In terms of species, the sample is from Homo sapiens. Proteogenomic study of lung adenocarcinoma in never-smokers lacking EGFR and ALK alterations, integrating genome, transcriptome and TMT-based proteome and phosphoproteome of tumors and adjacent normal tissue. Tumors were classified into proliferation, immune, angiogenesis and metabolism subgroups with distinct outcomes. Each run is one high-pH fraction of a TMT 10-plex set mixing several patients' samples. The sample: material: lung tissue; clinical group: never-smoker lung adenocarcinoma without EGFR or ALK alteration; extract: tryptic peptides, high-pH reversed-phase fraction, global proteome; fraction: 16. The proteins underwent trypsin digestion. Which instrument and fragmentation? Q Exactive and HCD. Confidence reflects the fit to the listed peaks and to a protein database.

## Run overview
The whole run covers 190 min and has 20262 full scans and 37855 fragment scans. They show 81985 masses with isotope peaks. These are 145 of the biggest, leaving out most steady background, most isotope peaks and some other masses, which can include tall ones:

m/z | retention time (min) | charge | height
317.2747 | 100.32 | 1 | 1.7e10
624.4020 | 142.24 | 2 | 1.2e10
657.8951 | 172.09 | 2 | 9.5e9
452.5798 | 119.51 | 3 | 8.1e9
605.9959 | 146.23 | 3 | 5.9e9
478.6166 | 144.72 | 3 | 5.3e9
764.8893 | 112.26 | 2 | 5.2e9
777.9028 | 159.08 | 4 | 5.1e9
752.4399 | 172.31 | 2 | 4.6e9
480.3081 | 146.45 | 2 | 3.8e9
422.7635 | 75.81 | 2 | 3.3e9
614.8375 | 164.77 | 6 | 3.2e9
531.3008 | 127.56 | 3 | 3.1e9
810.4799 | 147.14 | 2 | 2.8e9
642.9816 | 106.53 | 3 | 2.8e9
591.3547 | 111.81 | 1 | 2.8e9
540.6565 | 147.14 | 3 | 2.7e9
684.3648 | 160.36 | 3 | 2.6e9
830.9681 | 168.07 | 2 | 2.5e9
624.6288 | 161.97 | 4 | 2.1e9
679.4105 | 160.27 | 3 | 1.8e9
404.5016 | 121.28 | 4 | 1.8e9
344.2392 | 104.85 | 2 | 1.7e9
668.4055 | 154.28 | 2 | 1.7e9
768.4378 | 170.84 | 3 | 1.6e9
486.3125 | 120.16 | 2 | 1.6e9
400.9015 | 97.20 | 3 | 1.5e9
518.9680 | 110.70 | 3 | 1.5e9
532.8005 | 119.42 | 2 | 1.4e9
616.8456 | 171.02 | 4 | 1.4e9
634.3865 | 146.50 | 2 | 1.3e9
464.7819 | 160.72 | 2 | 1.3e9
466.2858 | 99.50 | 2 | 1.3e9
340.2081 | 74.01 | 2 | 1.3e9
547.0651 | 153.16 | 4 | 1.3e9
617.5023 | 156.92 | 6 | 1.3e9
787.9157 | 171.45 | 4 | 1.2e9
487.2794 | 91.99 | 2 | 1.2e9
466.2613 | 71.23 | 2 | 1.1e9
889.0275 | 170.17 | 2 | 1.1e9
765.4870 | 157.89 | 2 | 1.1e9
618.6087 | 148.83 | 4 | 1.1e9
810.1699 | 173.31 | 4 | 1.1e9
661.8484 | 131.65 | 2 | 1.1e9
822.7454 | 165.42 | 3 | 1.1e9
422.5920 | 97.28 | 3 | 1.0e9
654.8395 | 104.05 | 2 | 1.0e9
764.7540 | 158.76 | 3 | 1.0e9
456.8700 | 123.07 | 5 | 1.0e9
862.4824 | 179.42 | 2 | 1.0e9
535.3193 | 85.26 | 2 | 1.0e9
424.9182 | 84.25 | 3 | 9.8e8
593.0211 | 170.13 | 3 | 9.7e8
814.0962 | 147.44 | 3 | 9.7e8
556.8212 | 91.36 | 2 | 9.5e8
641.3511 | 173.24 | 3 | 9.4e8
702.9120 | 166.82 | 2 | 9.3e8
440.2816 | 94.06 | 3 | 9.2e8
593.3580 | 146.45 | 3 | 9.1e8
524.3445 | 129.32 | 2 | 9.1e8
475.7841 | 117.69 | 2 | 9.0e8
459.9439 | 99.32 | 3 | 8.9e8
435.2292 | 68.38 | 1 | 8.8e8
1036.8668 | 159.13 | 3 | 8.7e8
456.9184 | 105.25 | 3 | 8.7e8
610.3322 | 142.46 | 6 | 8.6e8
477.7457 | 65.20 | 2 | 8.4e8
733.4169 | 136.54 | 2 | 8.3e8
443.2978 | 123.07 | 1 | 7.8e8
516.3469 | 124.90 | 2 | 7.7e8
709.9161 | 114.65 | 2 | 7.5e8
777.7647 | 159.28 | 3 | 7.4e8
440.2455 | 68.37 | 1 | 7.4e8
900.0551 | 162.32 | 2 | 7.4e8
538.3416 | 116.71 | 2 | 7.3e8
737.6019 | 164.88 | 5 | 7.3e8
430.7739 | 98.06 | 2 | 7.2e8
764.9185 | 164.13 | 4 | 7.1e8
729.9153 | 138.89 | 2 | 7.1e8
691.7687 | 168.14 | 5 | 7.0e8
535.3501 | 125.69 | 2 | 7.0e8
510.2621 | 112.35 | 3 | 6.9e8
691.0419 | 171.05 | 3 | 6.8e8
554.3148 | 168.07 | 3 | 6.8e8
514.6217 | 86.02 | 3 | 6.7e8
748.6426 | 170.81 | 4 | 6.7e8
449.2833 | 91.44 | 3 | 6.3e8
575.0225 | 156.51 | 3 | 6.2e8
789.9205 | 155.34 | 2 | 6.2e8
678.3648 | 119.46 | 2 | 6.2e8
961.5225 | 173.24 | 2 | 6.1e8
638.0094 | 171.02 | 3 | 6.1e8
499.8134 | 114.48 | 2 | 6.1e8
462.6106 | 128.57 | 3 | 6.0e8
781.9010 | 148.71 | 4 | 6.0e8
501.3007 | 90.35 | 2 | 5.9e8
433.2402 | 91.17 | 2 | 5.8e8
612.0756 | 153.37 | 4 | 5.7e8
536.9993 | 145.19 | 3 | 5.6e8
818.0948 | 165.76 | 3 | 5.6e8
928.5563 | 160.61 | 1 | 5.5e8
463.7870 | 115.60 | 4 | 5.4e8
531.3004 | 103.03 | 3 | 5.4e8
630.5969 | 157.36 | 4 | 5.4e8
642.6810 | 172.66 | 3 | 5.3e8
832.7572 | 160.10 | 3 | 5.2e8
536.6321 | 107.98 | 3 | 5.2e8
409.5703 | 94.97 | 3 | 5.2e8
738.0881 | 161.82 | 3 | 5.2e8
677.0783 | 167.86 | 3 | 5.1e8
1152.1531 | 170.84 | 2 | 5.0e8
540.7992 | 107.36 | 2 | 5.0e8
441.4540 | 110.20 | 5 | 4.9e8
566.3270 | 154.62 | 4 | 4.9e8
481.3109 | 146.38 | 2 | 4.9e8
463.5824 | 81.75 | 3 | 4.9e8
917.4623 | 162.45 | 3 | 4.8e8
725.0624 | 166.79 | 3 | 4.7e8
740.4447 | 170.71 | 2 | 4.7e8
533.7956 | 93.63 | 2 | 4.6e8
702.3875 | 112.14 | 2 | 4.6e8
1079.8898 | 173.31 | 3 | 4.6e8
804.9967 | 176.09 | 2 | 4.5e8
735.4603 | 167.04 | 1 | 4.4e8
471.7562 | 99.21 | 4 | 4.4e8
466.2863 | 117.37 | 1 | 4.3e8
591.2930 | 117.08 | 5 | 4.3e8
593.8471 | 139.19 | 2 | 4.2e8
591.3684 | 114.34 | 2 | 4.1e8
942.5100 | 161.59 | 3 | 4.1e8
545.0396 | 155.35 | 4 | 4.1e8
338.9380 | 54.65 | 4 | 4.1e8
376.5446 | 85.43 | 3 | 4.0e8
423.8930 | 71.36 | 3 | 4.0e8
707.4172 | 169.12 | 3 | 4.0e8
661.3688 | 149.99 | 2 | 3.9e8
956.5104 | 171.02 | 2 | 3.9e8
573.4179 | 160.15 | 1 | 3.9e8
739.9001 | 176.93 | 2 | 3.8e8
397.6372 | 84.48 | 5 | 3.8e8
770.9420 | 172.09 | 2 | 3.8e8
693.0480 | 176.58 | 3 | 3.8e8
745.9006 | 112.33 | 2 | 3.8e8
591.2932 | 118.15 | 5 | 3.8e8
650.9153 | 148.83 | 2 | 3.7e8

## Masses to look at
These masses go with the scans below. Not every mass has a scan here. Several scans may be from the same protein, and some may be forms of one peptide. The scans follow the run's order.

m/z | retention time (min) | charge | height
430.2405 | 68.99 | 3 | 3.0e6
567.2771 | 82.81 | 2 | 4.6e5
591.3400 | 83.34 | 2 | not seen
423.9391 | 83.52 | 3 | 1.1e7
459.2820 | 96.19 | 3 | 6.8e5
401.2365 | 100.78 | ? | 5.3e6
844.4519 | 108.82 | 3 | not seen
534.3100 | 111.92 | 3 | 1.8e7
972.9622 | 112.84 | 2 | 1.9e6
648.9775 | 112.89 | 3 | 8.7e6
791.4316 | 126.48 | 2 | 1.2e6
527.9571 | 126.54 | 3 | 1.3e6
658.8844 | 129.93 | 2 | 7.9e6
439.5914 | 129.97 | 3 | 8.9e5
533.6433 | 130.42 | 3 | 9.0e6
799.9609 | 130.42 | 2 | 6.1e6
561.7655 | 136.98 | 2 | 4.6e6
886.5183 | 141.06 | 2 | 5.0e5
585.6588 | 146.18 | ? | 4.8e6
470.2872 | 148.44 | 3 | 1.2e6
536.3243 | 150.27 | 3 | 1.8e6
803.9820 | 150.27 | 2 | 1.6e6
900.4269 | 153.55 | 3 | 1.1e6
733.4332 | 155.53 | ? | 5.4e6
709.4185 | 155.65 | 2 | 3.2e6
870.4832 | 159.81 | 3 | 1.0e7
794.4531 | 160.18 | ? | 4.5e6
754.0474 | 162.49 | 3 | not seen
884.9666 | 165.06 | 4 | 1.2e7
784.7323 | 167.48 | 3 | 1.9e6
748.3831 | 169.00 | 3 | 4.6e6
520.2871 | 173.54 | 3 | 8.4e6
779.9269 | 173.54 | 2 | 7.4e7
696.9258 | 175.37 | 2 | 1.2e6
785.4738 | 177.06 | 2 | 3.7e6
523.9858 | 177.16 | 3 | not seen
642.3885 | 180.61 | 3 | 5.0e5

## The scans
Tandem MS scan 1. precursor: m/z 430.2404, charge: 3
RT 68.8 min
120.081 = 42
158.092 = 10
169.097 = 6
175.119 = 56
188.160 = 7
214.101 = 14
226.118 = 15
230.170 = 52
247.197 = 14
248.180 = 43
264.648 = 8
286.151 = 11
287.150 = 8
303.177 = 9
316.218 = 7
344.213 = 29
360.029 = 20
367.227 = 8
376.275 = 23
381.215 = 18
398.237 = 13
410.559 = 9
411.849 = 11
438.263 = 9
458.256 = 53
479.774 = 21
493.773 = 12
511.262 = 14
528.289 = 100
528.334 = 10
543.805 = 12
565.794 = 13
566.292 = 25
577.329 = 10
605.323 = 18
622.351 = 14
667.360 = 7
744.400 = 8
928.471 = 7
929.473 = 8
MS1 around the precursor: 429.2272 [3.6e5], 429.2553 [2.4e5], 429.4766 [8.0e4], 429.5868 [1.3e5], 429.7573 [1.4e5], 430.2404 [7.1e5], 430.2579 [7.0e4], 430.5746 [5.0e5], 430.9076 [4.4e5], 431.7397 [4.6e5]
Assigned peaks: y1+ = 175.12; y2+ = 303.18; y4+ = 528.29; y4++ = 264.65; b1+ = 344.21; b2+ = 458.26; b3+ = 605.32; b4++ = 381.22; b6++ = 493.77; y1-NH3+ = 158.09; y2-NH3+ = 286.15; y4-NH3+ = 511.26; y5-NH3+ = 667.36; y7-NH3+ = 928.47; b4-NH3+ = 744.40; a1+ = 316.22; a3+ = 577.33; internal PQ = 226.12; imm. F = 120.08; whole tag = 230.17; y7-NH3+ M+1 = 929.47
Possible sequences: {"[TMT6plex]-NNFRPQQR": "99%"}

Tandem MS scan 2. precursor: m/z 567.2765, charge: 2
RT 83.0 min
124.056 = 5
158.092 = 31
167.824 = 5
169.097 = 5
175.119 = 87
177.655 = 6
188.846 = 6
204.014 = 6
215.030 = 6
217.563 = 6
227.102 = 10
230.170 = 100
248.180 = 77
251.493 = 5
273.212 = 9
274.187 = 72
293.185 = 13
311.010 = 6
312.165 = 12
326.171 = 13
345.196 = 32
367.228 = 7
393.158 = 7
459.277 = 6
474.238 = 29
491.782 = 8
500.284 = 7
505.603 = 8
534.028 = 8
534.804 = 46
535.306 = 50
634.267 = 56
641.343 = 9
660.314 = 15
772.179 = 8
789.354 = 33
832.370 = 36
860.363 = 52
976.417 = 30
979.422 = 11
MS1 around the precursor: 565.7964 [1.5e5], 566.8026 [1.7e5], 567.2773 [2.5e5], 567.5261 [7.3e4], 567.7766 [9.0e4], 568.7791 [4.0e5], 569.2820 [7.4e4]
Assigned peaks: y1+ = 175.12; y2+ = 274.19; y4+ = 500.28; y5+ = 660.31; y6+ = 789.35; b1+ = 345.20; b2+ = 474.24; b3+ = 634.27; b5+ = 860.36; y1-NH3+ = 158.09; a5+ = 832.37; internal PE = 227.10; internal PEV = 326.17; whole tag = 230.17
Possible sequences: {"[TMT6plex]-DEC[Carbamidomethyl]PEVR": "99%"}

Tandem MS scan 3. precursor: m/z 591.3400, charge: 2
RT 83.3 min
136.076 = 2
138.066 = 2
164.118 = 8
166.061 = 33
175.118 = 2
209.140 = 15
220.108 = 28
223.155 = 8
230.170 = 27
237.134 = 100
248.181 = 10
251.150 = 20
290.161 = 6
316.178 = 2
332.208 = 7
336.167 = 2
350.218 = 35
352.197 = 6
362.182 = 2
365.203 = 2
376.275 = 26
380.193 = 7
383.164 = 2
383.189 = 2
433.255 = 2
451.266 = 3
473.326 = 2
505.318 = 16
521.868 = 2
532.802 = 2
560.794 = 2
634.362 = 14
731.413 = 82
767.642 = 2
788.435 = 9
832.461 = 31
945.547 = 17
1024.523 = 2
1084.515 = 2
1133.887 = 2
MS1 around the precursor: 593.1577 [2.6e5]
Assigned peaks: no assignments
Possible sequences: unknown

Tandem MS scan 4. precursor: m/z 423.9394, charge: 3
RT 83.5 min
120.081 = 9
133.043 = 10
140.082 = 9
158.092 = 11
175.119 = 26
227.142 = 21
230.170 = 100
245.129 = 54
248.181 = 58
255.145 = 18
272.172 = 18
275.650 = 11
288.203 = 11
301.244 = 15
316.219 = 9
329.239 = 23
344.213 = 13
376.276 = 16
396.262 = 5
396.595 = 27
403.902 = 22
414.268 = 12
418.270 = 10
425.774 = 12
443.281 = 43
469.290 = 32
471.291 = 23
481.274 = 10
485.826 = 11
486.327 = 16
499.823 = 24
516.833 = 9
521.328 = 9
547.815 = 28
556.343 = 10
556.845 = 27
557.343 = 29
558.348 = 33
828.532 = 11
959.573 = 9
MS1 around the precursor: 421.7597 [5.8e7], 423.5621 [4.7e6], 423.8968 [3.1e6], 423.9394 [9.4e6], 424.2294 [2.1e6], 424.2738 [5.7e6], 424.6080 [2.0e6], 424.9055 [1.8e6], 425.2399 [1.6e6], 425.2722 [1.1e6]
Assigned peaks: y1+ = 175.12; y2+ = 272.17; y5++ = 414.27; y6++ = 471.29; b1+ = 329.24; b2+ = 443.28; b5++ = 499.82; y1-NH3+ = 158.09; y2-NH3+ = 255.15; a1+ = 301.24; whole tag = 230.17
Possible sequences: {"[TMT6plex]-VNPTK[TMT6plex]PR": "95%"}

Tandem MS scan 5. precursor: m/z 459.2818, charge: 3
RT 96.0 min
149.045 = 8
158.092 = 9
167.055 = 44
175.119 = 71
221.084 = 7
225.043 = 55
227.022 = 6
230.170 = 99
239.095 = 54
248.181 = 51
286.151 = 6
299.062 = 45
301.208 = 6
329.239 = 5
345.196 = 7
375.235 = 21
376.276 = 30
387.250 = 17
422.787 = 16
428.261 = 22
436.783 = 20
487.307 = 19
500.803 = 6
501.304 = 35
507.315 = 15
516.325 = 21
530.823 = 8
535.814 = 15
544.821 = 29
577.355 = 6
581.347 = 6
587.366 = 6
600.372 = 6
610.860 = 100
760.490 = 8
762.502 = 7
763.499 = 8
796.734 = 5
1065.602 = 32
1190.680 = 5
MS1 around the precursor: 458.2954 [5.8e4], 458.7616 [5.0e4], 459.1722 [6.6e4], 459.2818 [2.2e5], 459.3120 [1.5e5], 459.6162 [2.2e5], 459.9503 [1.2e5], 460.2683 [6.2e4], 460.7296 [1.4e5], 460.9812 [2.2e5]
Assigned peaks: y1+ = 175.12; y3+ = 375.24; y7++ = 516.33; b1+ = 345.20; b3++ = 387.25; b4++ = 436.78; b5++ = 501.30; b6++ = 544.82; y1-NH3+ = 158.09; y7-H2O++ = 507.32; b6-H2O++ = 535.81; whole tag = 230.17
Possible sequences: {"[TMT6plex]-DK[TMT6plex]AVESLR": "85%"}

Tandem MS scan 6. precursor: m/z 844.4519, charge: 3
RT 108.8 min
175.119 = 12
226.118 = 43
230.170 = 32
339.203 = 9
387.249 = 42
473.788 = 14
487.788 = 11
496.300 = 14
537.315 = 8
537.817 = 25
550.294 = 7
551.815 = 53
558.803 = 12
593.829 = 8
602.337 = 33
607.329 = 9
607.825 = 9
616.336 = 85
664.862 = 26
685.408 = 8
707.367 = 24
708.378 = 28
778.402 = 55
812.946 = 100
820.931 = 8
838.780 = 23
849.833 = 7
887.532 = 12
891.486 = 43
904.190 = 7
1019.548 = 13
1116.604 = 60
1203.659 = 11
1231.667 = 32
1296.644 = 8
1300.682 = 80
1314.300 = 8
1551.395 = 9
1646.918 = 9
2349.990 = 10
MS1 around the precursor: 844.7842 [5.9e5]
Assigned peaks: y1+ = 175.12; y7+ = 707.37; y8+ = 778.40; y9+ = 891.49; y10+ = 1019.55; y11+ = 1116.60; y11++ = 558.80; y13+ = 1300.68; b3++ = 387.25; b4+ = 887.53; b5++ = 487.79; b6++ = 551.82; b7+ = 1231.67; b7++ = 616.34; b8++ = 664.86; b9++ = 708.38; b11++ = 820.93; y11-NH3++ = 550.29; b7-H2O++ = 607.33; b7-NH3++ = 607.83; parent-NH3+++ = 838.78; internal PQ = 226.12; internal PQL = 339.20; whole tag = 230.17
Possible sequences: {"[TMT6plex]-K[TMT6plex]AN[Deamidated]NSQEPSPQLASSVASTR": "95%"}

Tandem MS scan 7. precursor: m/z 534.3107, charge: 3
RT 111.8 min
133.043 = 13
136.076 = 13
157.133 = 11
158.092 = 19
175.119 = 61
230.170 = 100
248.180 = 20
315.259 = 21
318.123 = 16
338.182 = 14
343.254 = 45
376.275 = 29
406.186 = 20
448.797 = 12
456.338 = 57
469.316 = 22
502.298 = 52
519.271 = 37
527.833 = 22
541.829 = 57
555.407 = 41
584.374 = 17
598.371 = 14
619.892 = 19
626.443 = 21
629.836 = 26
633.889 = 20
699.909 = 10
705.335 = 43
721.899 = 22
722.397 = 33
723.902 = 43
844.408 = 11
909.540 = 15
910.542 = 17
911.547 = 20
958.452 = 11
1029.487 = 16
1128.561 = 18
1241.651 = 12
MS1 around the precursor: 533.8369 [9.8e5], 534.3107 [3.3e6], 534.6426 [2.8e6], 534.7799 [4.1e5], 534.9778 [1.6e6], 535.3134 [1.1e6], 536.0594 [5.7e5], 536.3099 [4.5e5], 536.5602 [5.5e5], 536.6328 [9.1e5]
Assigned peaks: y1+ = 175.12; y3+ = 406.19; y4+ = 519.27; y6+ = 705.34; y11++ = 629.84; b1+ = 343.25; b2+ = 456.34; b3+ = 555.41; b4+ = 626.44; b6++ = 448.80; b8++ = 541.83; b9++ = 598.37; b10++ = 633.89; y1-NH3+ = 158.09; y2-NH3+ = 318.12; y7-NH3+ = 844.41; y8-NH3+ = 958.45; y9-NH3+ = 1029.49; y10-NH3+ = 1128.56; y11-NH3+ = 1241.65; a1+ = 315.26; imm. C(cam) = 133.04; whole tag = 230.17
Possible sequences: {"[TMT6plex]-ILVANRGEIAC[Carbamidomethyl]R": "99%"}

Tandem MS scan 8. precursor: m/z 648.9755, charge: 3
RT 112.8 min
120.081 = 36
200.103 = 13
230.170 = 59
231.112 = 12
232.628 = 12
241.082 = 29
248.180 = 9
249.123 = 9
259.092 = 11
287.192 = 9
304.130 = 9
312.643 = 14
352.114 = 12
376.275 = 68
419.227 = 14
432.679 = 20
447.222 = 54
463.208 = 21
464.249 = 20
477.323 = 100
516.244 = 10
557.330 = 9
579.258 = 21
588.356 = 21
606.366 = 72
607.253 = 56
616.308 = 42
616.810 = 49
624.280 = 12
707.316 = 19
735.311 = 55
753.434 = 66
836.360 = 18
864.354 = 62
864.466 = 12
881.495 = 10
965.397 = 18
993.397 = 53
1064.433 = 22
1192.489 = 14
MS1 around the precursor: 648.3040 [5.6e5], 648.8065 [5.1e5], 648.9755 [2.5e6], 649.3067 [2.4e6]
Assigned peaks: y1+ = 376.28; y2+ = 477.32; y3+ = 606.37; y4+ = 753.43; y5+ = 881.50; b1+ = 287.19; b2+ = 447.22; b3+ = 607.25; b4+ = 735.31; b5+ = 864.35; b6+ = 993.40; b7+ = 1064.43; b8+ = 1192.49; y3-H2O+ = 588.36; y5-NH3+ = 864.47; a2+ = 419.23; a3+ = 579.26; a4+ = 707.32; a5+ = 836.36; a6+ = 965.40; internal AQ = 200.10; internal EE-H2O = 241.08; internal EE = 259.09; imm. F = 120.08; whole tag = 230.17
Possible sequences: {"[TMT6plex]-GC[Carbamidomethyl]C[Carbamidomethyl]QEEAQFETK[TMT6plex]": "99%"}

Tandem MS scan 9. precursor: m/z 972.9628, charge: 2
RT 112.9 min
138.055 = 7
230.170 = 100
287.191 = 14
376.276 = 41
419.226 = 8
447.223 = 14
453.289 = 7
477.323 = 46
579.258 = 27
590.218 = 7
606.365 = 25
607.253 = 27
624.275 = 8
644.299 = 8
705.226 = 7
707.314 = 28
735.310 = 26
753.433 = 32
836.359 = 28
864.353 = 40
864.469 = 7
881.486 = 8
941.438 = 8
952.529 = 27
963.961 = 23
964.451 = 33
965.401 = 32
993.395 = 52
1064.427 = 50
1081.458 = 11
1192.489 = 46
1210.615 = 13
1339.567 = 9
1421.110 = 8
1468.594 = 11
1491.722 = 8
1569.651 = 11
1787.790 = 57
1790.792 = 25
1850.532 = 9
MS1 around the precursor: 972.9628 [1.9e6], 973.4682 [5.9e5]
The same neutral mass as scan 8, at another charge and at about the same time. Shared peaks include that scan's b6+, b7+, b8+, y1+, y2+, y3+, y4+ and y5+.
Assigned peaks: y1+ = 376.28; y2+ = 477.32; y3+ = 606.37; y4+ = 753.43; y5+ = 881.49; y6+ = 952.53; y8+ = 1210.62; b1+ = 287.19; b2+ = 447.22; b3+ = 607.25; b4+ = 735.31; b5+ = 864.35; b6+ = 993.40; b7+ = 1064.43; b8+ = 1192.49; b9+ = 1339.57; b10+ = 1468.59; b11+ = 1569.65; y5-NH3+ = 864.47; a2+ = 419.23; a3+ = 579.26; a4+ = 707.31; a5+ = 836.36; a6+ = 965.40; parent-H2O++ = 963.96; parent-NH3++ = 964.45; whole tag = 230.17
Possible sequences: {"[TMT6plex]-GC[Carbamidomethyl]C[Carbamidomethyl]QEEAQFETK[TMT6plex]": "99%"}

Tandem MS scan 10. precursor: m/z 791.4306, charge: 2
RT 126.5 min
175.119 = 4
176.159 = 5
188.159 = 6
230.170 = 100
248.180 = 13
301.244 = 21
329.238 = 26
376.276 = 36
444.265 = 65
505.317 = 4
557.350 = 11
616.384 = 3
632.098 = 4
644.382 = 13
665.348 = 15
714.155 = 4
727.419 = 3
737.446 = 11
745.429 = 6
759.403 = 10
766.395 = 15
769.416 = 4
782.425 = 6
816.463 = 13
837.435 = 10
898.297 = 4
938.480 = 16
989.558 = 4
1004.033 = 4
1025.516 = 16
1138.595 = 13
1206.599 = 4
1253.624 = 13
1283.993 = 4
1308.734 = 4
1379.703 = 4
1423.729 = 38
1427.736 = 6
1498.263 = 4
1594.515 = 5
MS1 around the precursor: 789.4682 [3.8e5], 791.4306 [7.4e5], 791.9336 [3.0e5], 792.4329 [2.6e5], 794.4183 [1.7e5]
Assigned peaks: y1+ = 376.28; y2+ = 505.32; y3+ = 665.35; y4+ = 766.40; y5+ = 837.44; y6+ = 938.48; y7+ = 1025.52; y8+ = 1138.60; y9+ = 1253.62; b1+ = 329.24; b2+ = 444.27; b3+ = 557.35; b4+ = 644.38; b5+ = 745.43; b6+ = 816.46; b5-H2O+ = 727.42; a1+ = 301.24; a4+ = 616.38; parent-H2O++ = 782.43; whole tag = 230.17
Possible sequences: {"[TMT6plex]-VDLSTATC[Carbamidomethyl]EK[TMT6plex]": "99%"}

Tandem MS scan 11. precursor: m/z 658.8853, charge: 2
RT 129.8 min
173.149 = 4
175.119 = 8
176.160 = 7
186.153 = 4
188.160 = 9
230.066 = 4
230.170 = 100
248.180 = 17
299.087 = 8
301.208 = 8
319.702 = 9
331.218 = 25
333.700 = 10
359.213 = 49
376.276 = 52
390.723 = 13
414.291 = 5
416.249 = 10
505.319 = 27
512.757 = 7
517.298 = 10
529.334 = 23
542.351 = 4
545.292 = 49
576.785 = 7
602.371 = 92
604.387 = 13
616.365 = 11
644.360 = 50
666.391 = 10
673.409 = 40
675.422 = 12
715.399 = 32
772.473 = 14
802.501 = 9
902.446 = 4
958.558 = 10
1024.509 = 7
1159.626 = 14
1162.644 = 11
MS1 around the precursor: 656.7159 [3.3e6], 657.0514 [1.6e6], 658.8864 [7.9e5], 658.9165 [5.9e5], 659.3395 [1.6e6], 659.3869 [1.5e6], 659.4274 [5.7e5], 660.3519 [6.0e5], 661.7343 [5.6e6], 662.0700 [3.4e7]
Assigned peaks: y1+ = 376.28; y2+ = 505.32; y3+ = 602.37; y4+ = 673.41; y5+ = 772.47; y6+ = 958.56; b1+ = 359.21; b2+ = 545.29; b3+ = 644.36; b4+ = 715.40; a1+ = 331.22; a2+ = 517.30; a3+ = 616.37; whole tag = 230.17
Possible sequences: {"[TMT6plex]-EWVAPEK[TMT6plex]": "99%"}

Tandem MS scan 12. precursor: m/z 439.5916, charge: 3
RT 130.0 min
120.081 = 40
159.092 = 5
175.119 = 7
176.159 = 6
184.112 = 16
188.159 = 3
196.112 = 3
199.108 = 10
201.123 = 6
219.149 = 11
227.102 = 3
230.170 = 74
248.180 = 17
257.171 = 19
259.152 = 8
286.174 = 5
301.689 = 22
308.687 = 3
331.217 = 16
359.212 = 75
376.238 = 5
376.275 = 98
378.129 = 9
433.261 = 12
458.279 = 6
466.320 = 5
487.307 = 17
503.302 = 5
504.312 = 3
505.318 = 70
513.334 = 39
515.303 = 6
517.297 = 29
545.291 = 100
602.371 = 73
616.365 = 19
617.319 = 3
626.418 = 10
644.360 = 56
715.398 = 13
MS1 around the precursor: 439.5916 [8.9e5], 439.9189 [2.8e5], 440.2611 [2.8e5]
Same neutral mass as scan 11, at another charge and at about the same time. Shared peaks include that scan's b1+, b2+, b3+, b4+, y1+, y2+ and y3+.
Assigned peaks: y1+ = 376.28; y2+ = 505.32; y3+ = 602.37; y3++ = 301.69; b1+ = 359.21; b2+ = 545.29; b3+ = 644.36; b4+ = 715.40; y2-H2O+ = 487.31; a1+ = 331.22; a2+ = 517.30; a3+ = 616.37; internal PE-CO = 199.11; internal PE = 227.10; imm. W = 159.09; whole tag = 230.17
Possible sequences: {"[TMT6plex]-EWVAPEK[TMT6plex]": "99%"}

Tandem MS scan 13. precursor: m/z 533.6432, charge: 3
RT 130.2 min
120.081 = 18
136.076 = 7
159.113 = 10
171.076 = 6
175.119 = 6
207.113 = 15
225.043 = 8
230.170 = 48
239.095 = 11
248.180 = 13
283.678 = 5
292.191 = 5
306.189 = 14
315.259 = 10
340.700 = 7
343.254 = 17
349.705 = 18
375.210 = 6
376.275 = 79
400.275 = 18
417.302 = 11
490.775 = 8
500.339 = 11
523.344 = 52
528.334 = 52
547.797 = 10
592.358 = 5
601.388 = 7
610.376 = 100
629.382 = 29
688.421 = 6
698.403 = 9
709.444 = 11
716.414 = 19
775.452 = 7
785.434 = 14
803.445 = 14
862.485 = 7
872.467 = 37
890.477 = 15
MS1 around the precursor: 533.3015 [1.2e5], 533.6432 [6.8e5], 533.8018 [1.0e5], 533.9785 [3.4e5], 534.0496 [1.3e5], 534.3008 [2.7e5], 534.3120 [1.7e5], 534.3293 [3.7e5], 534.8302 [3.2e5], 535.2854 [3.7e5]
Assigned peaks: y1+ = 376.28; y2+ = 523.34; y3+ = 610.38; y4+ = 709.44; b1+ = 343.25; b2+ = 400.28; b3+ = 528.33; b4+ = 629.38; b5+ = 716.41; b6+ = 803.45; b7+ = 890.48; b5-H2O+ = 698.40; b6-H2O+ = 785.43; b7-H2O+ = 872.47; a1+ = 315.26; a3+ = 500.34; a4+ = 601.39; a5+ = 688.42; a6+ = 775.45; a7+ = 862.49; imm. F = 120.08; whole tag = 230.17
Possible sequences: {"[TMT6plex]-IGQTSSSVSFK[TMT6plex]": "99%"}

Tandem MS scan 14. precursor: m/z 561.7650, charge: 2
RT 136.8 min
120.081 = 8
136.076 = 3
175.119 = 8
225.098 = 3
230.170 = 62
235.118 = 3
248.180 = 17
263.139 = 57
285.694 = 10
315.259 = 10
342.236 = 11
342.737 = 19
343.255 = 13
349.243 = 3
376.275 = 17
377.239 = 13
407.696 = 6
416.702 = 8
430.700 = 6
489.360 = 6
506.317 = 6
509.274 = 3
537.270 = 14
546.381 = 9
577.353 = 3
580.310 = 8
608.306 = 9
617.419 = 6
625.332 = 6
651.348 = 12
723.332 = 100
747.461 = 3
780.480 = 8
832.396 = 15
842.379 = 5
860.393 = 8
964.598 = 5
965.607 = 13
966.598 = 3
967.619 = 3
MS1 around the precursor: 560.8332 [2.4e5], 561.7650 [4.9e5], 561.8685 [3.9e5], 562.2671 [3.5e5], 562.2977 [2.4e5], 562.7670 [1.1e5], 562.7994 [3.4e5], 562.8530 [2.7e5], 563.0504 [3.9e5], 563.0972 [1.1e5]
Assigned peaks: y2+ = 263.14; b1+ = 377.24; b2+ = 537.27; b3+ = 608.31; b4+ = 723.33; b5+ = 860.39; b5++ = 430.70; b5-H2O+ = 842.38; a1+ = 349.24; a2+ = 509.27; a3+ = 580.31; a5+ = 832.40; internal HP = 235.12; imm. F = 120.08; whole tag = 230.17
Possible sequences: {"[TMT6plex]-FC[Carbamidomethyl]ADHPF": "90%"}

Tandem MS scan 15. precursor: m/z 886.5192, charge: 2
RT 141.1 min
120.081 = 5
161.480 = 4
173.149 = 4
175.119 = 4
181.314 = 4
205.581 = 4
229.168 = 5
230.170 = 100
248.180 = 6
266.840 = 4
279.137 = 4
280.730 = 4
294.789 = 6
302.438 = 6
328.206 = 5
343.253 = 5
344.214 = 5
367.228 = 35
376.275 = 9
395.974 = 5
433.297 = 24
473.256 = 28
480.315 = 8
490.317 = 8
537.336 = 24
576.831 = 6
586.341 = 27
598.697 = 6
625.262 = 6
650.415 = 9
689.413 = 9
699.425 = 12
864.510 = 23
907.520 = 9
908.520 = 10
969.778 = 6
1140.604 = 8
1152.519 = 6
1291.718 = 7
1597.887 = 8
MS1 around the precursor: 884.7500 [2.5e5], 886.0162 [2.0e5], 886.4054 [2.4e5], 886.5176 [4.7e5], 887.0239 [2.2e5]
Assigned peaks: y1+ = 376.28; y2+ = 433.30; y4+ = 689.41; y6+ = 907.52; y10+ = 1291.72; b1+ = 367.23; b2+ = 480.32; b3+ = 537.34; b4+ = 650.42; b6+ = 864.51; imm. F = 120.08; whole tag = 230.17; y6+ M+1 = 908.52
Possible sequences: {"[TMT6plex]-HLGIVDAFQQGK[TMT6plex] picked at isotope +1": "99%"}

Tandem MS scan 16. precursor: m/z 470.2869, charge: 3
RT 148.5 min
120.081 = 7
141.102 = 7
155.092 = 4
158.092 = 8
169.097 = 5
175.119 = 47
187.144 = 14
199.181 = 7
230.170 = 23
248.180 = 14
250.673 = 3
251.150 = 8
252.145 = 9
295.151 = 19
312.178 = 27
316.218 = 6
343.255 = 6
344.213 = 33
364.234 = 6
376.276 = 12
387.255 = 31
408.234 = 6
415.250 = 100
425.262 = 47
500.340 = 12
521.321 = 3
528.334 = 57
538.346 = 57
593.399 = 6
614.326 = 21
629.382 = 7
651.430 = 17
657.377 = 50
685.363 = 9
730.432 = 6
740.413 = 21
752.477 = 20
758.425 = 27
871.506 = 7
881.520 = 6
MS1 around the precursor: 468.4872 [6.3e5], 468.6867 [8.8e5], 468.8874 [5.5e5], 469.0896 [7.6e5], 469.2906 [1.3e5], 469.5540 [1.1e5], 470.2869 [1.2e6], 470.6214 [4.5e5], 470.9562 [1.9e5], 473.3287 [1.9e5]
Assigned peaks: y1+ = 175.12; y2+ = 312.18; y3+ = 425.26; y4+ = 538.35; y5+ = 651.43; y6+ = 752.48; y7+ = 881.52; b1+ = 344.21; b2+ = 415.25; b3+ = 528.33; b4+ = 657.38; b5+ = 758.43; b6+ = 871.51; y1-NH3+ = 158.09; y2-NH3+ = 295.15; y3-NH3+ = 408.23; y4-NH3+ = 521.32; b5-H2O+ = 740.41; a1+ = 316.22; a2+ = 387.26; a3+ = 500.34; a4+ = 629.38; a5+ = 730.43; internal IH = 251.15; internal LIH = 364.23; whole tag = 230.17
Possible sequences: {"[TMT6plex]-NALETLLIHR": "99%"}

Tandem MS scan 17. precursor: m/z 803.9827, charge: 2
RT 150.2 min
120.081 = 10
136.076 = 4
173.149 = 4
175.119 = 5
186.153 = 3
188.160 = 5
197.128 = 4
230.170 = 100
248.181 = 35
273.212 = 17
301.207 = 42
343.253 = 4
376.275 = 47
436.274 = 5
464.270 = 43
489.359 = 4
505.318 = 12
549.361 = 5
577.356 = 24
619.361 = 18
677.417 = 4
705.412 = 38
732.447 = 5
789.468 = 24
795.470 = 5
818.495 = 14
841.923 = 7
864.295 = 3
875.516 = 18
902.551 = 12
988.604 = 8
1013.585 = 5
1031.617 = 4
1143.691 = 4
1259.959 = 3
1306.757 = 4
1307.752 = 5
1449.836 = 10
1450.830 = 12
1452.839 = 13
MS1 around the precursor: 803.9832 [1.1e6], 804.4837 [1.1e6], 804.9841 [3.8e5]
Assigned peaks: y1+ = 376.28; y2+ = 505.32; y3+ = 619.36; y4+ = 732.45; y5+ = 789.47; y6+ = 902.55; y8+ = 1143.69; y9+ = 1306.76; b1+ = 301.21; b2+ = 464.27; b3+ = 577.36; b4+ = 705.41; b5+ = 818.50; b6+ = 875.52; b7+ = 988.60; y7-NH3+ = 1013.59; a1+ = 273.21; a2+ = 436.27; a3+ = 549.36; a4+ = 677.42; parent-NH3++ = 795.47; imm. Y = 136.08; whole tag = 230.17; y9+ M+1 = 1307.75
Possible sequences: {"[TMT6plex]-AYLQLGINEK[TMT6plex]": "99%"}

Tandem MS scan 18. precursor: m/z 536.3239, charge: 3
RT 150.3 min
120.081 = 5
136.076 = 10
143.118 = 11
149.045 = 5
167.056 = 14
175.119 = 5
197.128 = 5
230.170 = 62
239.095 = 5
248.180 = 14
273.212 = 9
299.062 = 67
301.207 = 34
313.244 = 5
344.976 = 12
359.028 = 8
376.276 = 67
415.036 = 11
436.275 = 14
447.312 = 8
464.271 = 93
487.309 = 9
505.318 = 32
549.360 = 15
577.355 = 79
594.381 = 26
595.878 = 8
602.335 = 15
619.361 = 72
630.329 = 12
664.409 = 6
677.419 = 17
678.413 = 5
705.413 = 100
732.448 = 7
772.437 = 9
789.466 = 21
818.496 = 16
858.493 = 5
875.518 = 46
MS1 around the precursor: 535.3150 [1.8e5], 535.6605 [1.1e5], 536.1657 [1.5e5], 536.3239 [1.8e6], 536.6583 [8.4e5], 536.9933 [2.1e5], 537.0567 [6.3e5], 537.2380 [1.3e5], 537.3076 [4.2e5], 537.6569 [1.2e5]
Same neutral mass as scan 17, in a different charge state and at about the same time. Recurring here: that scan's b4+, b5+, b6+, y1+, y2+, y3+, y4+ and y5+.
Assigned peaks: y1+ = 376.28; y2+ = 505.32; y3+ = 619.36; y4+ = 732.45; y5+ = 789.47; b1+ = 301.21; b2+ = 464.27; b3+ = 577.36; b4+ = 705.41; b5+ = 818.50; b6+ = 875.52; y2-H2O+ = 487.31; y3-NH3+ = 602.34; y5-NH3+ = 772.44; b6-NH3+ = 858.49; a1+ = 273.21; a2+ = 436.28; a3+ = 549.36; a4+ = 677.42; imm. Y = 136.08; whole tag = 230.17
Possible sequences: {"[TMT6plex]-AYLQLGINEK[TMT6plex]": "99%"}

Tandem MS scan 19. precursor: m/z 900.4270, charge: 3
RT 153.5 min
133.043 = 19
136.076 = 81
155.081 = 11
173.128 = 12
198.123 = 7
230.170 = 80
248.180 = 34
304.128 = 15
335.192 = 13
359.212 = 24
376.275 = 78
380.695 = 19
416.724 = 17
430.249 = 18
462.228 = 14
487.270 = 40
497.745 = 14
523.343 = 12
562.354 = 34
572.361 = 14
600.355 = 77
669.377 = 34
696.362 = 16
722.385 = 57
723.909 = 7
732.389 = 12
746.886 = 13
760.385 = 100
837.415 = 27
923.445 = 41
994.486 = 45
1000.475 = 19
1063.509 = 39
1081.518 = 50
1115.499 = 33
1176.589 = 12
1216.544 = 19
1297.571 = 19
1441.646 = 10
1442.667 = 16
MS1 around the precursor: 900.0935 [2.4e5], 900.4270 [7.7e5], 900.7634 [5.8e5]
Assigned peaks: y1+ = 376.28; y2+ = 562.35; y3+ = 722.39; y4+ = 837.42; y5+ = 1000.48; y6+ = 1115.50; y7+ = 1216.54; b1+ = 359.21; b2+ = 430.25; b3+ = 487.27; b4+ = 600.36; b5+ = 760.39; b6+ = 923.45; b7+ = 994.49; b8+ = 1081.52; b8-H2O+ = 1063.51; b9-H2O+ = 1176.59; a4+ = 572.36; a5+ = 732.39; imm. C(cam) = 133.04; imm. Y = 136.08; whole tag = 230.17
Possible sequences: {"[TMT6plex]-EAGIC[Carbamidomethyl]YASIAM[Oxidation]ATDYDC[Carbamidomethyl]WK[TMT6plex]": "99%"}

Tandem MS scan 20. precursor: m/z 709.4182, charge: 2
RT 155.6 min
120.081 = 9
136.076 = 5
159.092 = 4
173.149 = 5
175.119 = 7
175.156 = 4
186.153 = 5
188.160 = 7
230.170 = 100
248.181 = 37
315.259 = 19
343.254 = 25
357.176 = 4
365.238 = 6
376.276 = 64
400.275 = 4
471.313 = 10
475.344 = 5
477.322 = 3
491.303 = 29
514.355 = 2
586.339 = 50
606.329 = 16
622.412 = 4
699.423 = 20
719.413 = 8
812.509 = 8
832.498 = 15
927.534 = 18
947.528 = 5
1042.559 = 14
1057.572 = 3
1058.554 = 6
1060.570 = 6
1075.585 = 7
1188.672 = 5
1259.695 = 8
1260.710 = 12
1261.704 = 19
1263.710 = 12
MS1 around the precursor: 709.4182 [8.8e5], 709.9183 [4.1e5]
Assigned peaks: y1+ = 376.28; y2+ = 491.30; y3+ = 606.33; y4+ = 719.41; y5+ = 832.50; y6+ = 947.53; y7+ = 1075.59; b1+ = 343.25; b2+ = 471.31; b3+ = 586.34; b4+ = 699.42; b5+ = 812.51; b6+ = 927.53; b7+ = 1042.56; y7-H2O+ = 1057.57; y7-NH3+ = 1058.55; a1+ = 315.26; internal QDL = 357.18; whole tag = 230.17
Possible sequences: {"[TMT6plex]-IQDLIDDK[TMT6plex]": "99%"}

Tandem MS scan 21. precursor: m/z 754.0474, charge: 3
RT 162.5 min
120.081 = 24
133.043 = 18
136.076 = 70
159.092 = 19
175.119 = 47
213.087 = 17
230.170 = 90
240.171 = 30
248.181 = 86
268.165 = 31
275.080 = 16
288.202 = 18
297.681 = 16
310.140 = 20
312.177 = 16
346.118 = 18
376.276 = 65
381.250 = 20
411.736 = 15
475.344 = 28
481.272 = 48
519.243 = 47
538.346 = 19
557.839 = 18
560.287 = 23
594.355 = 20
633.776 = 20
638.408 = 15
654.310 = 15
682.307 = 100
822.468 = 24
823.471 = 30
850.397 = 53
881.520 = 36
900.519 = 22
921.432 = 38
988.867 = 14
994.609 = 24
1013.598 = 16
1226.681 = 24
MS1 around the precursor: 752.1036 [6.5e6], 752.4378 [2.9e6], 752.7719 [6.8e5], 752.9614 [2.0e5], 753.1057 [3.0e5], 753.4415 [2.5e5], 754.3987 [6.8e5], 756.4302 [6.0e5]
Relative to scan 16, this peptide measures about 851.28 Da heavier. The peaks in common include that scan's y1+, y2+, y4+ and y7+.
Assigned peaks: y1+ = 175.12; y2+ = 312.18; y4+ = 538.35; y7+ = 881.52; y8+ = 994.61; b2+ = 519.24; b3+ = 682.31; b5+ = 850.40; b6+ = 921.43; a3+ = 654.31; internal AC[Carbamidomethyl]N = 346.12; imm. C(cam) = 133.04; imm. Y = 136.08; whole tag = 230.17
Possible sequences: {"[TMT6plex]-C[Carbamidomethyl]EYPAAC[Carbamidomethyl]NALETLLIHR": "90%"}

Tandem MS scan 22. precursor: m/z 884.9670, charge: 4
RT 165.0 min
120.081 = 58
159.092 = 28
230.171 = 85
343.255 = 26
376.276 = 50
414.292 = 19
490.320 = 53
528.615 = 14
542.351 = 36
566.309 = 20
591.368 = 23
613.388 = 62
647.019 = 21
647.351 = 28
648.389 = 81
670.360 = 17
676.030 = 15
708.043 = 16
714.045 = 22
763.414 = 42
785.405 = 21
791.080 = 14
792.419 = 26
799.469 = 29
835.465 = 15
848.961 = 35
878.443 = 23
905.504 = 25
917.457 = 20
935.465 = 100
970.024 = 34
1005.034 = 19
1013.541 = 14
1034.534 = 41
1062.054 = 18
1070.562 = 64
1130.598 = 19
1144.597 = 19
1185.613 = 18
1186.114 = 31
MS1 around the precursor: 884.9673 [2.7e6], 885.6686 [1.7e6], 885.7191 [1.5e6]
Assigned peaks: y1+ = 376.28; y2+ = 490.32; y3+ = 591.37; y4+ = 648.39; y5+ = 763.41; y6+ = 878.44; y7+ = 935.47; y8+ = 1034.53; b1+ = 343.26; b2+ = 414.29; b3+ = 542.35; b4+ = 613.39; b5+ = 799.47; b11++ = 792.42; b11+++ = 528.62; b12++ = 848.96; b12+++ = 566.31; b13++ = 905.50; b14++ = 970.02; b14+++ = 647.02; b15++ = 1013.54; b15+++ = 676.03; b16++ = 1070.56; b16+++ = 714.05; y7-H2O+ = 917.46; y9-NH3+ = 1130.60; b8-NH3+ = 1144.60; b15-NH3++ = 1005.03; b16-NH3++ = 1062.05; b18-H2O++ = 1185.61; b18-NH3++ = 1186.11; imm. F = 120.08; imm. W = 159.09; whole tag = 230.17; b14+++ M+1 = 647.35
Possible sequences: {"[TMT6plex]-LAQAWFNTHRELLESNFTLVGDDGTNK[TMT6plex] picked at isotope +2": "99%"}

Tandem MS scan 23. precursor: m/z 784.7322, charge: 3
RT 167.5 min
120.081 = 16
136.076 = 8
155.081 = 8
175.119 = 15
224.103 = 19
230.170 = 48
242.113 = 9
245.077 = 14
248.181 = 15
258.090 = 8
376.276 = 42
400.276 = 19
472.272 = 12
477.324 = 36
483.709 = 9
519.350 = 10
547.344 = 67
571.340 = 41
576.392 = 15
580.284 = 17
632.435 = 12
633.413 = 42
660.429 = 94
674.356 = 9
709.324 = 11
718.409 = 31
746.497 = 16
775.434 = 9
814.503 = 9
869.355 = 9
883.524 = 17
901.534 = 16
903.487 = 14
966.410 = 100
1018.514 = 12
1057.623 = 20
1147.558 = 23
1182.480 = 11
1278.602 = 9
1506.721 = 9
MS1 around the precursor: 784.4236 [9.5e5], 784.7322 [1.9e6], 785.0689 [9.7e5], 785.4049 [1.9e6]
Assigned peaks: y1+ = 175.12; y5+ = 580.28; y6+ = 709.32; y7+ = 869.36; y8+ = 966.41; y8++ = 483.71; y10+ = 1182.48; b2+ = 400.28; b3+ = 547.34; b4+ = 660.43; b6+ = 814.50; b7+ = 901.53; b9+ = 1057.62; b7-H2O+ = 883.52; a3+ = 519.35; a4+ = 632.44; internal PG = 155.08; internal PGS-H2O = 224.10; internal PGS = 242.11; internal PC[Carbamidomethyl] = 258.09; imm. F = 120.08; whole tag = 230.17
Possible sequences: {"[TMT6plex]-GLFLPGSVGITDPC[Carbamidomethyl]ESGNFR": "99%"}

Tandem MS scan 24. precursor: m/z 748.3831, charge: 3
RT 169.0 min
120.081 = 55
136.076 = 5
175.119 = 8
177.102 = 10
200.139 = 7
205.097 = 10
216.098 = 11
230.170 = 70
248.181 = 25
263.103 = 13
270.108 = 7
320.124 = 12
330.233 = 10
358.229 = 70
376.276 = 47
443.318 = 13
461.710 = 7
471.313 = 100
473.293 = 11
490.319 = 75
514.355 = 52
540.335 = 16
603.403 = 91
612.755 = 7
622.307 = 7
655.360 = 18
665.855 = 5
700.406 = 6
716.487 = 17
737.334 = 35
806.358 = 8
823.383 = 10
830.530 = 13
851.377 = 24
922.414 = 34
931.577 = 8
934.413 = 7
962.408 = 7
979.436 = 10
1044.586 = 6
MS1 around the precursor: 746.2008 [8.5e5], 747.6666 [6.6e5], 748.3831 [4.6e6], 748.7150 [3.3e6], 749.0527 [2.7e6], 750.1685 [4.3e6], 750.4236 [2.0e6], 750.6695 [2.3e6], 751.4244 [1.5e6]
Assigned peaks: y1+ = 376.28; y2+ = 490.32; y3+ = 603.40; y4+ = 716.49; y5+ = 830.53; y6+ = 931.58; b1+ = 358.23; b2+ = 471.31; b3+ = 622.31; b4+ = 737.33; b5+ = 851.38; b6+ = 922.41; b7+ = 979.44; y2-NH3+ = 473.29; b7-NH3+ = 962.41; a1+ = 330.23; a2+ = 443.32; a5+ = 823.38; internal GF-CO = 177.10; internal GF = 205.10; internal TN = 216.10; internal FD = 263.10; internal GFD = 320.12; imm. F = 120.08; whole tag = 230.17
Possible sequences: {"[TMT6plex]-QLC[Trioxidation]DNAGFDATNILNK[TMT6plex]": "90%"}

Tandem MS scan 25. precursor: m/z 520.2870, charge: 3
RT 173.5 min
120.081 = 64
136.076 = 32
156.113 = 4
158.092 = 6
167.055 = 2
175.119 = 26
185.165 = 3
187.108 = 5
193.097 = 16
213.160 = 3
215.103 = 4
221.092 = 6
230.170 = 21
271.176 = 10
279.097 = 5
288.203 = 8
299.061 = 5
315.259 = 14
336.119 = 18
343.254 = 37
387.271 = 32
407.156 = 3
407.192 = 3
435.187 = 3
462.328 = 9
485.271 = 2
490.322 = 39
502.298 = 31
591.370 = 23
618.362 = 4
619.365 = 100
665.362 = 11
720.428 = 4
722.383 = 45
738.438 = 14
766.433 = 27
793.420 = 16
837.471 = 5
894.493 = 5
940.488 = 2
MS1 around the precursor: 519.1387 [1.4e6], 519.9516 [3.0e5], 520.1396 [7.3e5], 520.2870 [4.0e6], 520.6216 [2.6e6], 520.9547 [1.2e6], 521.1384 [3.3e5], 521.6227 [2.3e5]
Assigned peaks: y1+ = 175.12; y2+ = 288.20; y3+ = 387.27; y4+ = 502.30; y5+ = 665.36; y6+ = 722.38; y7+ = 793.42; y8+ = 940.49; b1+ = 343.25; b2+ = 490.32; b3+ = 619.37; b4+ = 766.43; b5+ = 837.47; b6+ = 894.49; y1-NH3+ = 158.09; y2-NH3+ = 271.18; y4-NH3+ = 485.27; a1+ = 315.26; a2+ = 462.33; a3+ = 591.37; a4+ = 738.44; internal VL-CO = 185.17; internal DV-CO = 187.11; internal GY-CO = 193.10; internal VL = 213.16; internal DV = 215.10; internal GY = 221.09; internal YD = 279.10; internal GYD = 336.12; internal AGYD = 407.16; internal GYDV = 435.19; imm. F = 120.08; imm. Y = 136.08; whole tag = 230.17
Possible sequences: {"[TMT6plex]-LFEFAGYDVLR": "99%"}

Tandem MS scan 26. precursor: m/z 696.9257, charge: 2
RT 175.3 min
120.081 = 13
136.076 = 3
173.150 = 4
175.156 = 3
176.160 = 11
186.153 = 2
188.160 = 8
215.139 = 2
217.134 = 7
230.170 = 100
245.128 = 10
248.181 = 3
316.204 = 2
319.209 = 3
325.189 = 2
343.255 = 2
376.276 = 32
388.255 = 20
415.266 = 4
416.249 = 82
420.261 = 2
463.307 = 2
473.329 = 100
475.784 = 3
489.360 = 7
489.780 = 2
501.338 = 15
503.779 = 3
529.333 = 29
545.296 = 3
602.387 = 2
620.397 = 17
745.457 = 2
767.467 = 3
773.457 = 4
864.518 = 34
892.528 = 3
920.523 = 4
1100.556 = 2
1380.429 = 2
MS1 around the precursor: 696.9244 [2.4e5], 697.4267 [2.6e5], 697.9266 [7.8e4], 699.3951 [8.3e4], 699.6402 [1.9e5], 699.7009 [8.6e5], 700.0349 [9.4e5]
Assigned peaks: y1+ = 376.28; y2+ = 473.33; y3+ = 620.40; y4+ = 767.47; y5+ = 864.52; b1+ = 416.25; b2+ = 529.33; b4+ = 773.46; b5+ = 920.52; y3-H2O+ = 602.39; a1+ = 388.26; a2+ = 501.34; a4+ = 745.46; a5+ = 892.53; internal PF-CO = 217.13; internal PF = 245.13; imm. F = 120.08; whole tag = 230.17
Possible sequences: {"[TMT6plex]-WLPFFPK[TMT6plex]": "99%"}

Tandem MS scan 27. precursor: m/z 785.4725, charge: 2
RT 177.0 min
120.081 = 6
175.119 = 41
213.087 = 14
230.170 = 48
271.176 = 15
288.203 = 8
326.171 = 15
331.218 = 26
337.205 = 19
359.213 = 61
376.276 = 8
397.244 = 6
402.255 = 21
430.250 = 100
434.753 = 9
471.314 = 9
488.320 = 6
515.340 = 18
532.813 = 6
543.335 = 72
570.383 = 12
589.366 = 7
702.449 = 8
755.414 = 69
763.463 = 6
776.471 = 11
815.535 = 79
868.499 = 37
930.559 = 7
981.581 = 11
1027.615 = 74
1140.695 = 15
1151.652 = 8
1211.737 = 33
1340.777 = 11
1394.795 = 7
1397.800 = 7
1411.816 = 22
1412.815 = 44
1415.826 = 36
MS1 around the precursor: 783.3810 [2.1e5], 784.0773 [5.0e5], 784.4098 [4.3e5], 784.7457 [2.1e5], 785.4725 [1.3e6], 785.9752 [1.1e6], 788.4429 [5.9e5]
Assigned peaks: y1+ = 175.12; y2+ = 288.20; y4+ = 488.32; y5+ = 589.37; y6+ = 702.45; y7+ = 815.54; y8+ = 930.56; y9+ = 1027.62; y10+ = 1140.70; y11+ = 1211.74; b1+ = 359.21; b2+ = 430.25; b3+ = 543.34; b5+ = 755.41; b6+ = 868.50; b7+ = 981.58; y2-NH3+ = 271.18; b9-H2O+ = 1151.65; a1+ = 331.22; a2+ = 402.26; a3+ = 515.34; parent-H2O++ = 776.47; internal PD = 213.09; internal LPD = 326.17; whole tag = 230.17
Possible sequences: {"[TMT6plex]-EALPDILTSIIR": "99%"}

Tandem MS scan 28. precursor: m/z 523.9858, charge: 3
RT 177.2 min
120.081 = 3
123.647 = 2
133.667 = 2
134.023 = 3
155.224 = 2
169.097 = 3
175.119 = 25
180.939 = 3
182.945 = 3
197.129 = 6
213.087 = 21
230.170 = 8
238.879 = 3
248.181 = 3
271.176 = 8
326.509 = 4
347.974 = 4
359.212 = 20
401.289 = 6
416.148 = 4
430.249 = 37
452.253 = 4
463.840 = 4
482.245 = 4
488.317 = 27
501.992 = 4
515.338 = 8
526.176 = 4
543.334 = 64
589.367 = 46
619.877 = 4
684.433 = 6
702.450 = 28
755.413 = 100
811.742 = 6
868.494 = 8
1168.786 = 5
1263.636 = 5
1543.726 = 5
The same neutral mass as scan 27, at another charge and at about the same time. Shared peaks include that scan's b2+, b3+, b5+, b6+, y1+, y4+, y5+ and y6+.
Assigned peaks: y1+ = 175.12; y3+ = 401.29; y4+ = 488.32; y5+ = 589.37; y6+ = 702.45; b1+ = 359.21; b2+ = 430.25; b3+ = 543.33; b5+ = 755.41; b6+ = 868.49; y2-NH3+ = 271.18; y6-H2O+ = 684.43; a3+ = 515.34; internal PD = 213.09; whole tag = 230.17
Possible sequences: {"[TMT6plex]-EALPDILTSIIR": "99%"}

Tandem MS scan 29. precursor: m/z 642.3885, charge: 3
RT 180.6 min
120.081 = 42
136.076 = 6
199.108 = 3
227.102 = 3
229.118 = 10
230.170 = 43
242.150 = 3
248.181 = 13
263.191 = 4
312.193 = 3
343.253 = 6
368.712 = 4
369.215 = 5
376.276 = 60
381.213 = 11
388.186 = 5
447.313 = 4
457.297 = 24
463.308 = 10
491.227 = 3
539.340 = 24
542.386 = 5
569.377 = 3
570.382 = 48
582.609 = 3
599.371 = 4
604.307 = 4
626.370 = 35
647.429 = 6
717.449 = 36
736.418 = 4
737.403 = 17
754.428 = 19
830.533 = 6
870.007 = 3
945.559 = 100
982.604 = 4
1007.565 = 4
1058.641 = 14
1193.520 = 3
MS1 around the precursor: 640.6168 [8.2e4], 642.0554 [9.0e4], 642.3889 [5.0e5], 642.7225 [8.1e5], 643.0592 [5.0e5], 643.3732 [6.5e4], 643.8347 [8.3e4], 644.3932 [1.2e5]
Assigned peaks: y1+ = 376.28; y2+ = 539.34; y3+ = 626.37; y4+ = 754.43; b1+ = 343.25; b2+ = 457.30; b3+ = 570.38; b4+ = 717.45; b5+ = 830.53; b6+ = 945.56; b7+ = 1058.64; y4-H2O+ = 736.42; y4-NH3+ = 737.40; y4-H2O++ = 368.71; a3+ = 542.39; internal LD = 229.12; internal LQ = 242.15; imm. F = 120.08; imm. Y = 136.08; whole tag = 230.17
Possible sequences: {"[TMT6plex]-LNLFLDLLQSYK[TMT6plex]": "99%"}

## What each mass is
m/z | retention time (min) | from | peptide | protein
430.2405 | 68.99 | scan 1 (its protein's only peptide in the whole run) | [TMT6plex]-NNFRPQQR | PTPRG (rests on one peptide)
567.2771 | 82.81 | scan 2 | [TMT6plex]-DEC[Carbamidomethyl]PEVR | PPP2R1A
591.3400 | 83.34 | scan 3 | unknown | -
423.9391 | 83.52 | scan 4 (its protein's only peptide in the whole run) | [TMT6plex]-VNPTK[TMT6plex]PR | SELENOH (rests on one peptide)
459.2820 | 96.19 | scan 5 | [TMT6plex]-DK[TMT6plex]AVESLR | PPP2R1A (or a close relative)
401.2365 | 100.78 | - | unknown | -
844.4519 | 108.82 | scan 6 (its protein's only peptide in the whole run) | [TMT6plex]-K[TMT6plex]AN[Deamidated]NSQEPSPQLASSVASTR | PDLIM5 (rests on one peptide)
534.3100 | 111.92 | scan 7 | [TMT6plex]-ILVANRGEIAC[Carbamidomethyl]R | PCCA
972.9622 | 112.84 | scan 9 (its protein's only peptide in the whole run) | [TMT6plex]-GC[Carbamidomethyl]C[Carbamidomethyl]QEEAQFETK[TMT6plex] | SELENOF (rests on one peptide)
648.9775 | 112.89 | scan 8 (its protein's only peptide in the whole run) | [TMT6plex]-GC[Carbamidomethyl]C[Carbamidomethyl]QEEAQFETK[TMT6plex] | SELENOF (rests on one peptide)
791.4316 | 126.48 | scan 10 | [TMT6plex]-VDLSTATC[Carbamidomethyl]EK[TMT6plex] | ITGA2
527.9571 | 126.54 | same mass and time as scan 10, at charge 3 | [TMT6plex]-VDLSTATC[Carbamidomethyl]EK[TMT6plex] | ITGA2
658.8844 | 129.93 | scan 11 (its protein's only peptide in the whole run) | [TMT6plex]-EWVAPEK[TMT6plex] | PRMT5 (rests on one peptide)
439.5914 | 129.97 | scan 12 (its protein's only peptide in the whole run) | [TMT6plex]-EWVAPEK[TMT6plex] | PRMT5 (rests on one peptide)
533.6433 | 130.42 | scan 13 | [TMT6plex]-IGQTSSSVSFK[TMT6plex] | ITGA2
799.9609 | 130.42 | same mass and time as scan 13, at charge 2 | [TMT6plex]-IGQTSSSVSFK[TMT6plex] | ITGA2
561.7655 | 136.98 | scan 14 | [TMT6plex]-FC[Carbamidomethyl]ADHPF | SERPINB9 (or a close relative)
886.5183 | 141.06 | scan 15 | [TMT6plex]-HLGIVDAFQQGK[TMT6plex] picked at isotope +1 | SERPINB9
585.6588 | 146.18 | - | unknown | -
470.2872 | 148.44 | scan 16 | [TMT6plex]-NALETLLIHR | ALDH18A1
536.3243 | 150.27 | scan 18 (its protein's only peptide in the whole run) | [TMT6plex]-AYLQLGINEK[TMT6plex] | PHKB (rests on one peptide)
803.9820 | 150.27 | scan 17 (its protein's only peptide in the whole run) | [TMT6plex]-AYLQLGINEK[TMT6plex] | PHKB (rests on one peptide)
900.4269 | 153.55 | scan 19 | [TMT6plex]-EAGIC[Carbamidomethyl]YASIAM[Oxidation]ATDYDC[Carbamidomethyl]WK[TMT6plex] | MTAP
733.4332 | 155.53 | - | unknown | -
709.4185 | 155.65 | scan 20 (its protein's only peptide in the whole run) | [TMT6plex]-IQDLIDDK[TMT6plex] | TRIP13 (rests on one peptide)
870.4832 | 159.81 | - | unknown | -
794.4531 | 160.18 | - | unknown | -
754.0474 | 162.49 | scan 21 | [TMT6plex]-C[Carbamidomethyl]EYPAAC[Carbamidomethyl]NALETLLIHR | ALDH18A1
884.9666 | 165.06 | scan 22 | [TMT6plex]-LAQAWFNTHRELLESNFTLVGDDGTNK[TMT6plex] picked at isotope +2 | CCDC47
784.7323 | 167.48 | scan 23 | [TMT6plex]-GLFLPGSVGITDPC[Carbamidomethyl]ESGNFR | ILF2
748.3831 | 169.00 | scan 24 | [TMT6plex]-QLC[Trioxidation]DNAGFDATNILNK[TMT6plex] | CCT7
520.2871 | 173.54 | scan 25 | [TMT6plex]-LFEFAGYDVLR | RARS1
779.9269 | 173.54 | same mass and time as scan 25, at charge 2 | [TMT6plex]-LFEFAGYDVLR | RARS1
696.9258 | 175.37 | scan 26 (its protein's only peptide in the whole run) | [TMT6plex]-WLPFFPK[TMT6plex] | ARHGEF11 (rests on one peptide)
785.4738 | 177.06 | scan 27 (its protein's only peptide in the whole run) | [TMT6plex]-EALPDILTSIIR | LONP2 (rests on one peptide)
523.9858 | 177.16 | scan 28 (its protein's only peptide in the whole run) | [TMT6plex]-EALPDILTSIIR | LONP2 (rests on one peptide)
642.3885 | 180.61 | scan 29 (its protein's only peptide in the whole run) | [TMT6plex]-LNLFLDLLQSYK[TMT6plex] | SNX8 (rests on one peptide)

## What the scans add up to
- Scans 2 and 5: 2 peptides of Serine/threonine-protein phosphatase 2A 65 kDa regulatory subunit A alpha isoform (PPP2R1A, P30153). These scans cover residues 106-113 and 375-381 of its 589 residues. 1 of the peptides could also come from a close relative.
- Scans 10 and 13: 2 peptides of Integrin alpha-2 (ITGA2, P17301). These scans cover residues 85-94 and 1028-1038 of its 1181 residues.
- Scans 14 and 15: 2 peptides of Serpin B9 (SERPINB9, P50453). These scans cover residues 286-297 and 349-355 of its 376 residues. 1 of the peptides could also come from a close relative.
- Scans 16 and 21: 2 peptides of Delta-1-pyrroline-5-carboxylate synthase (ALDH18A1, P54886). These scans cover residues 606-622 of its 795 residues.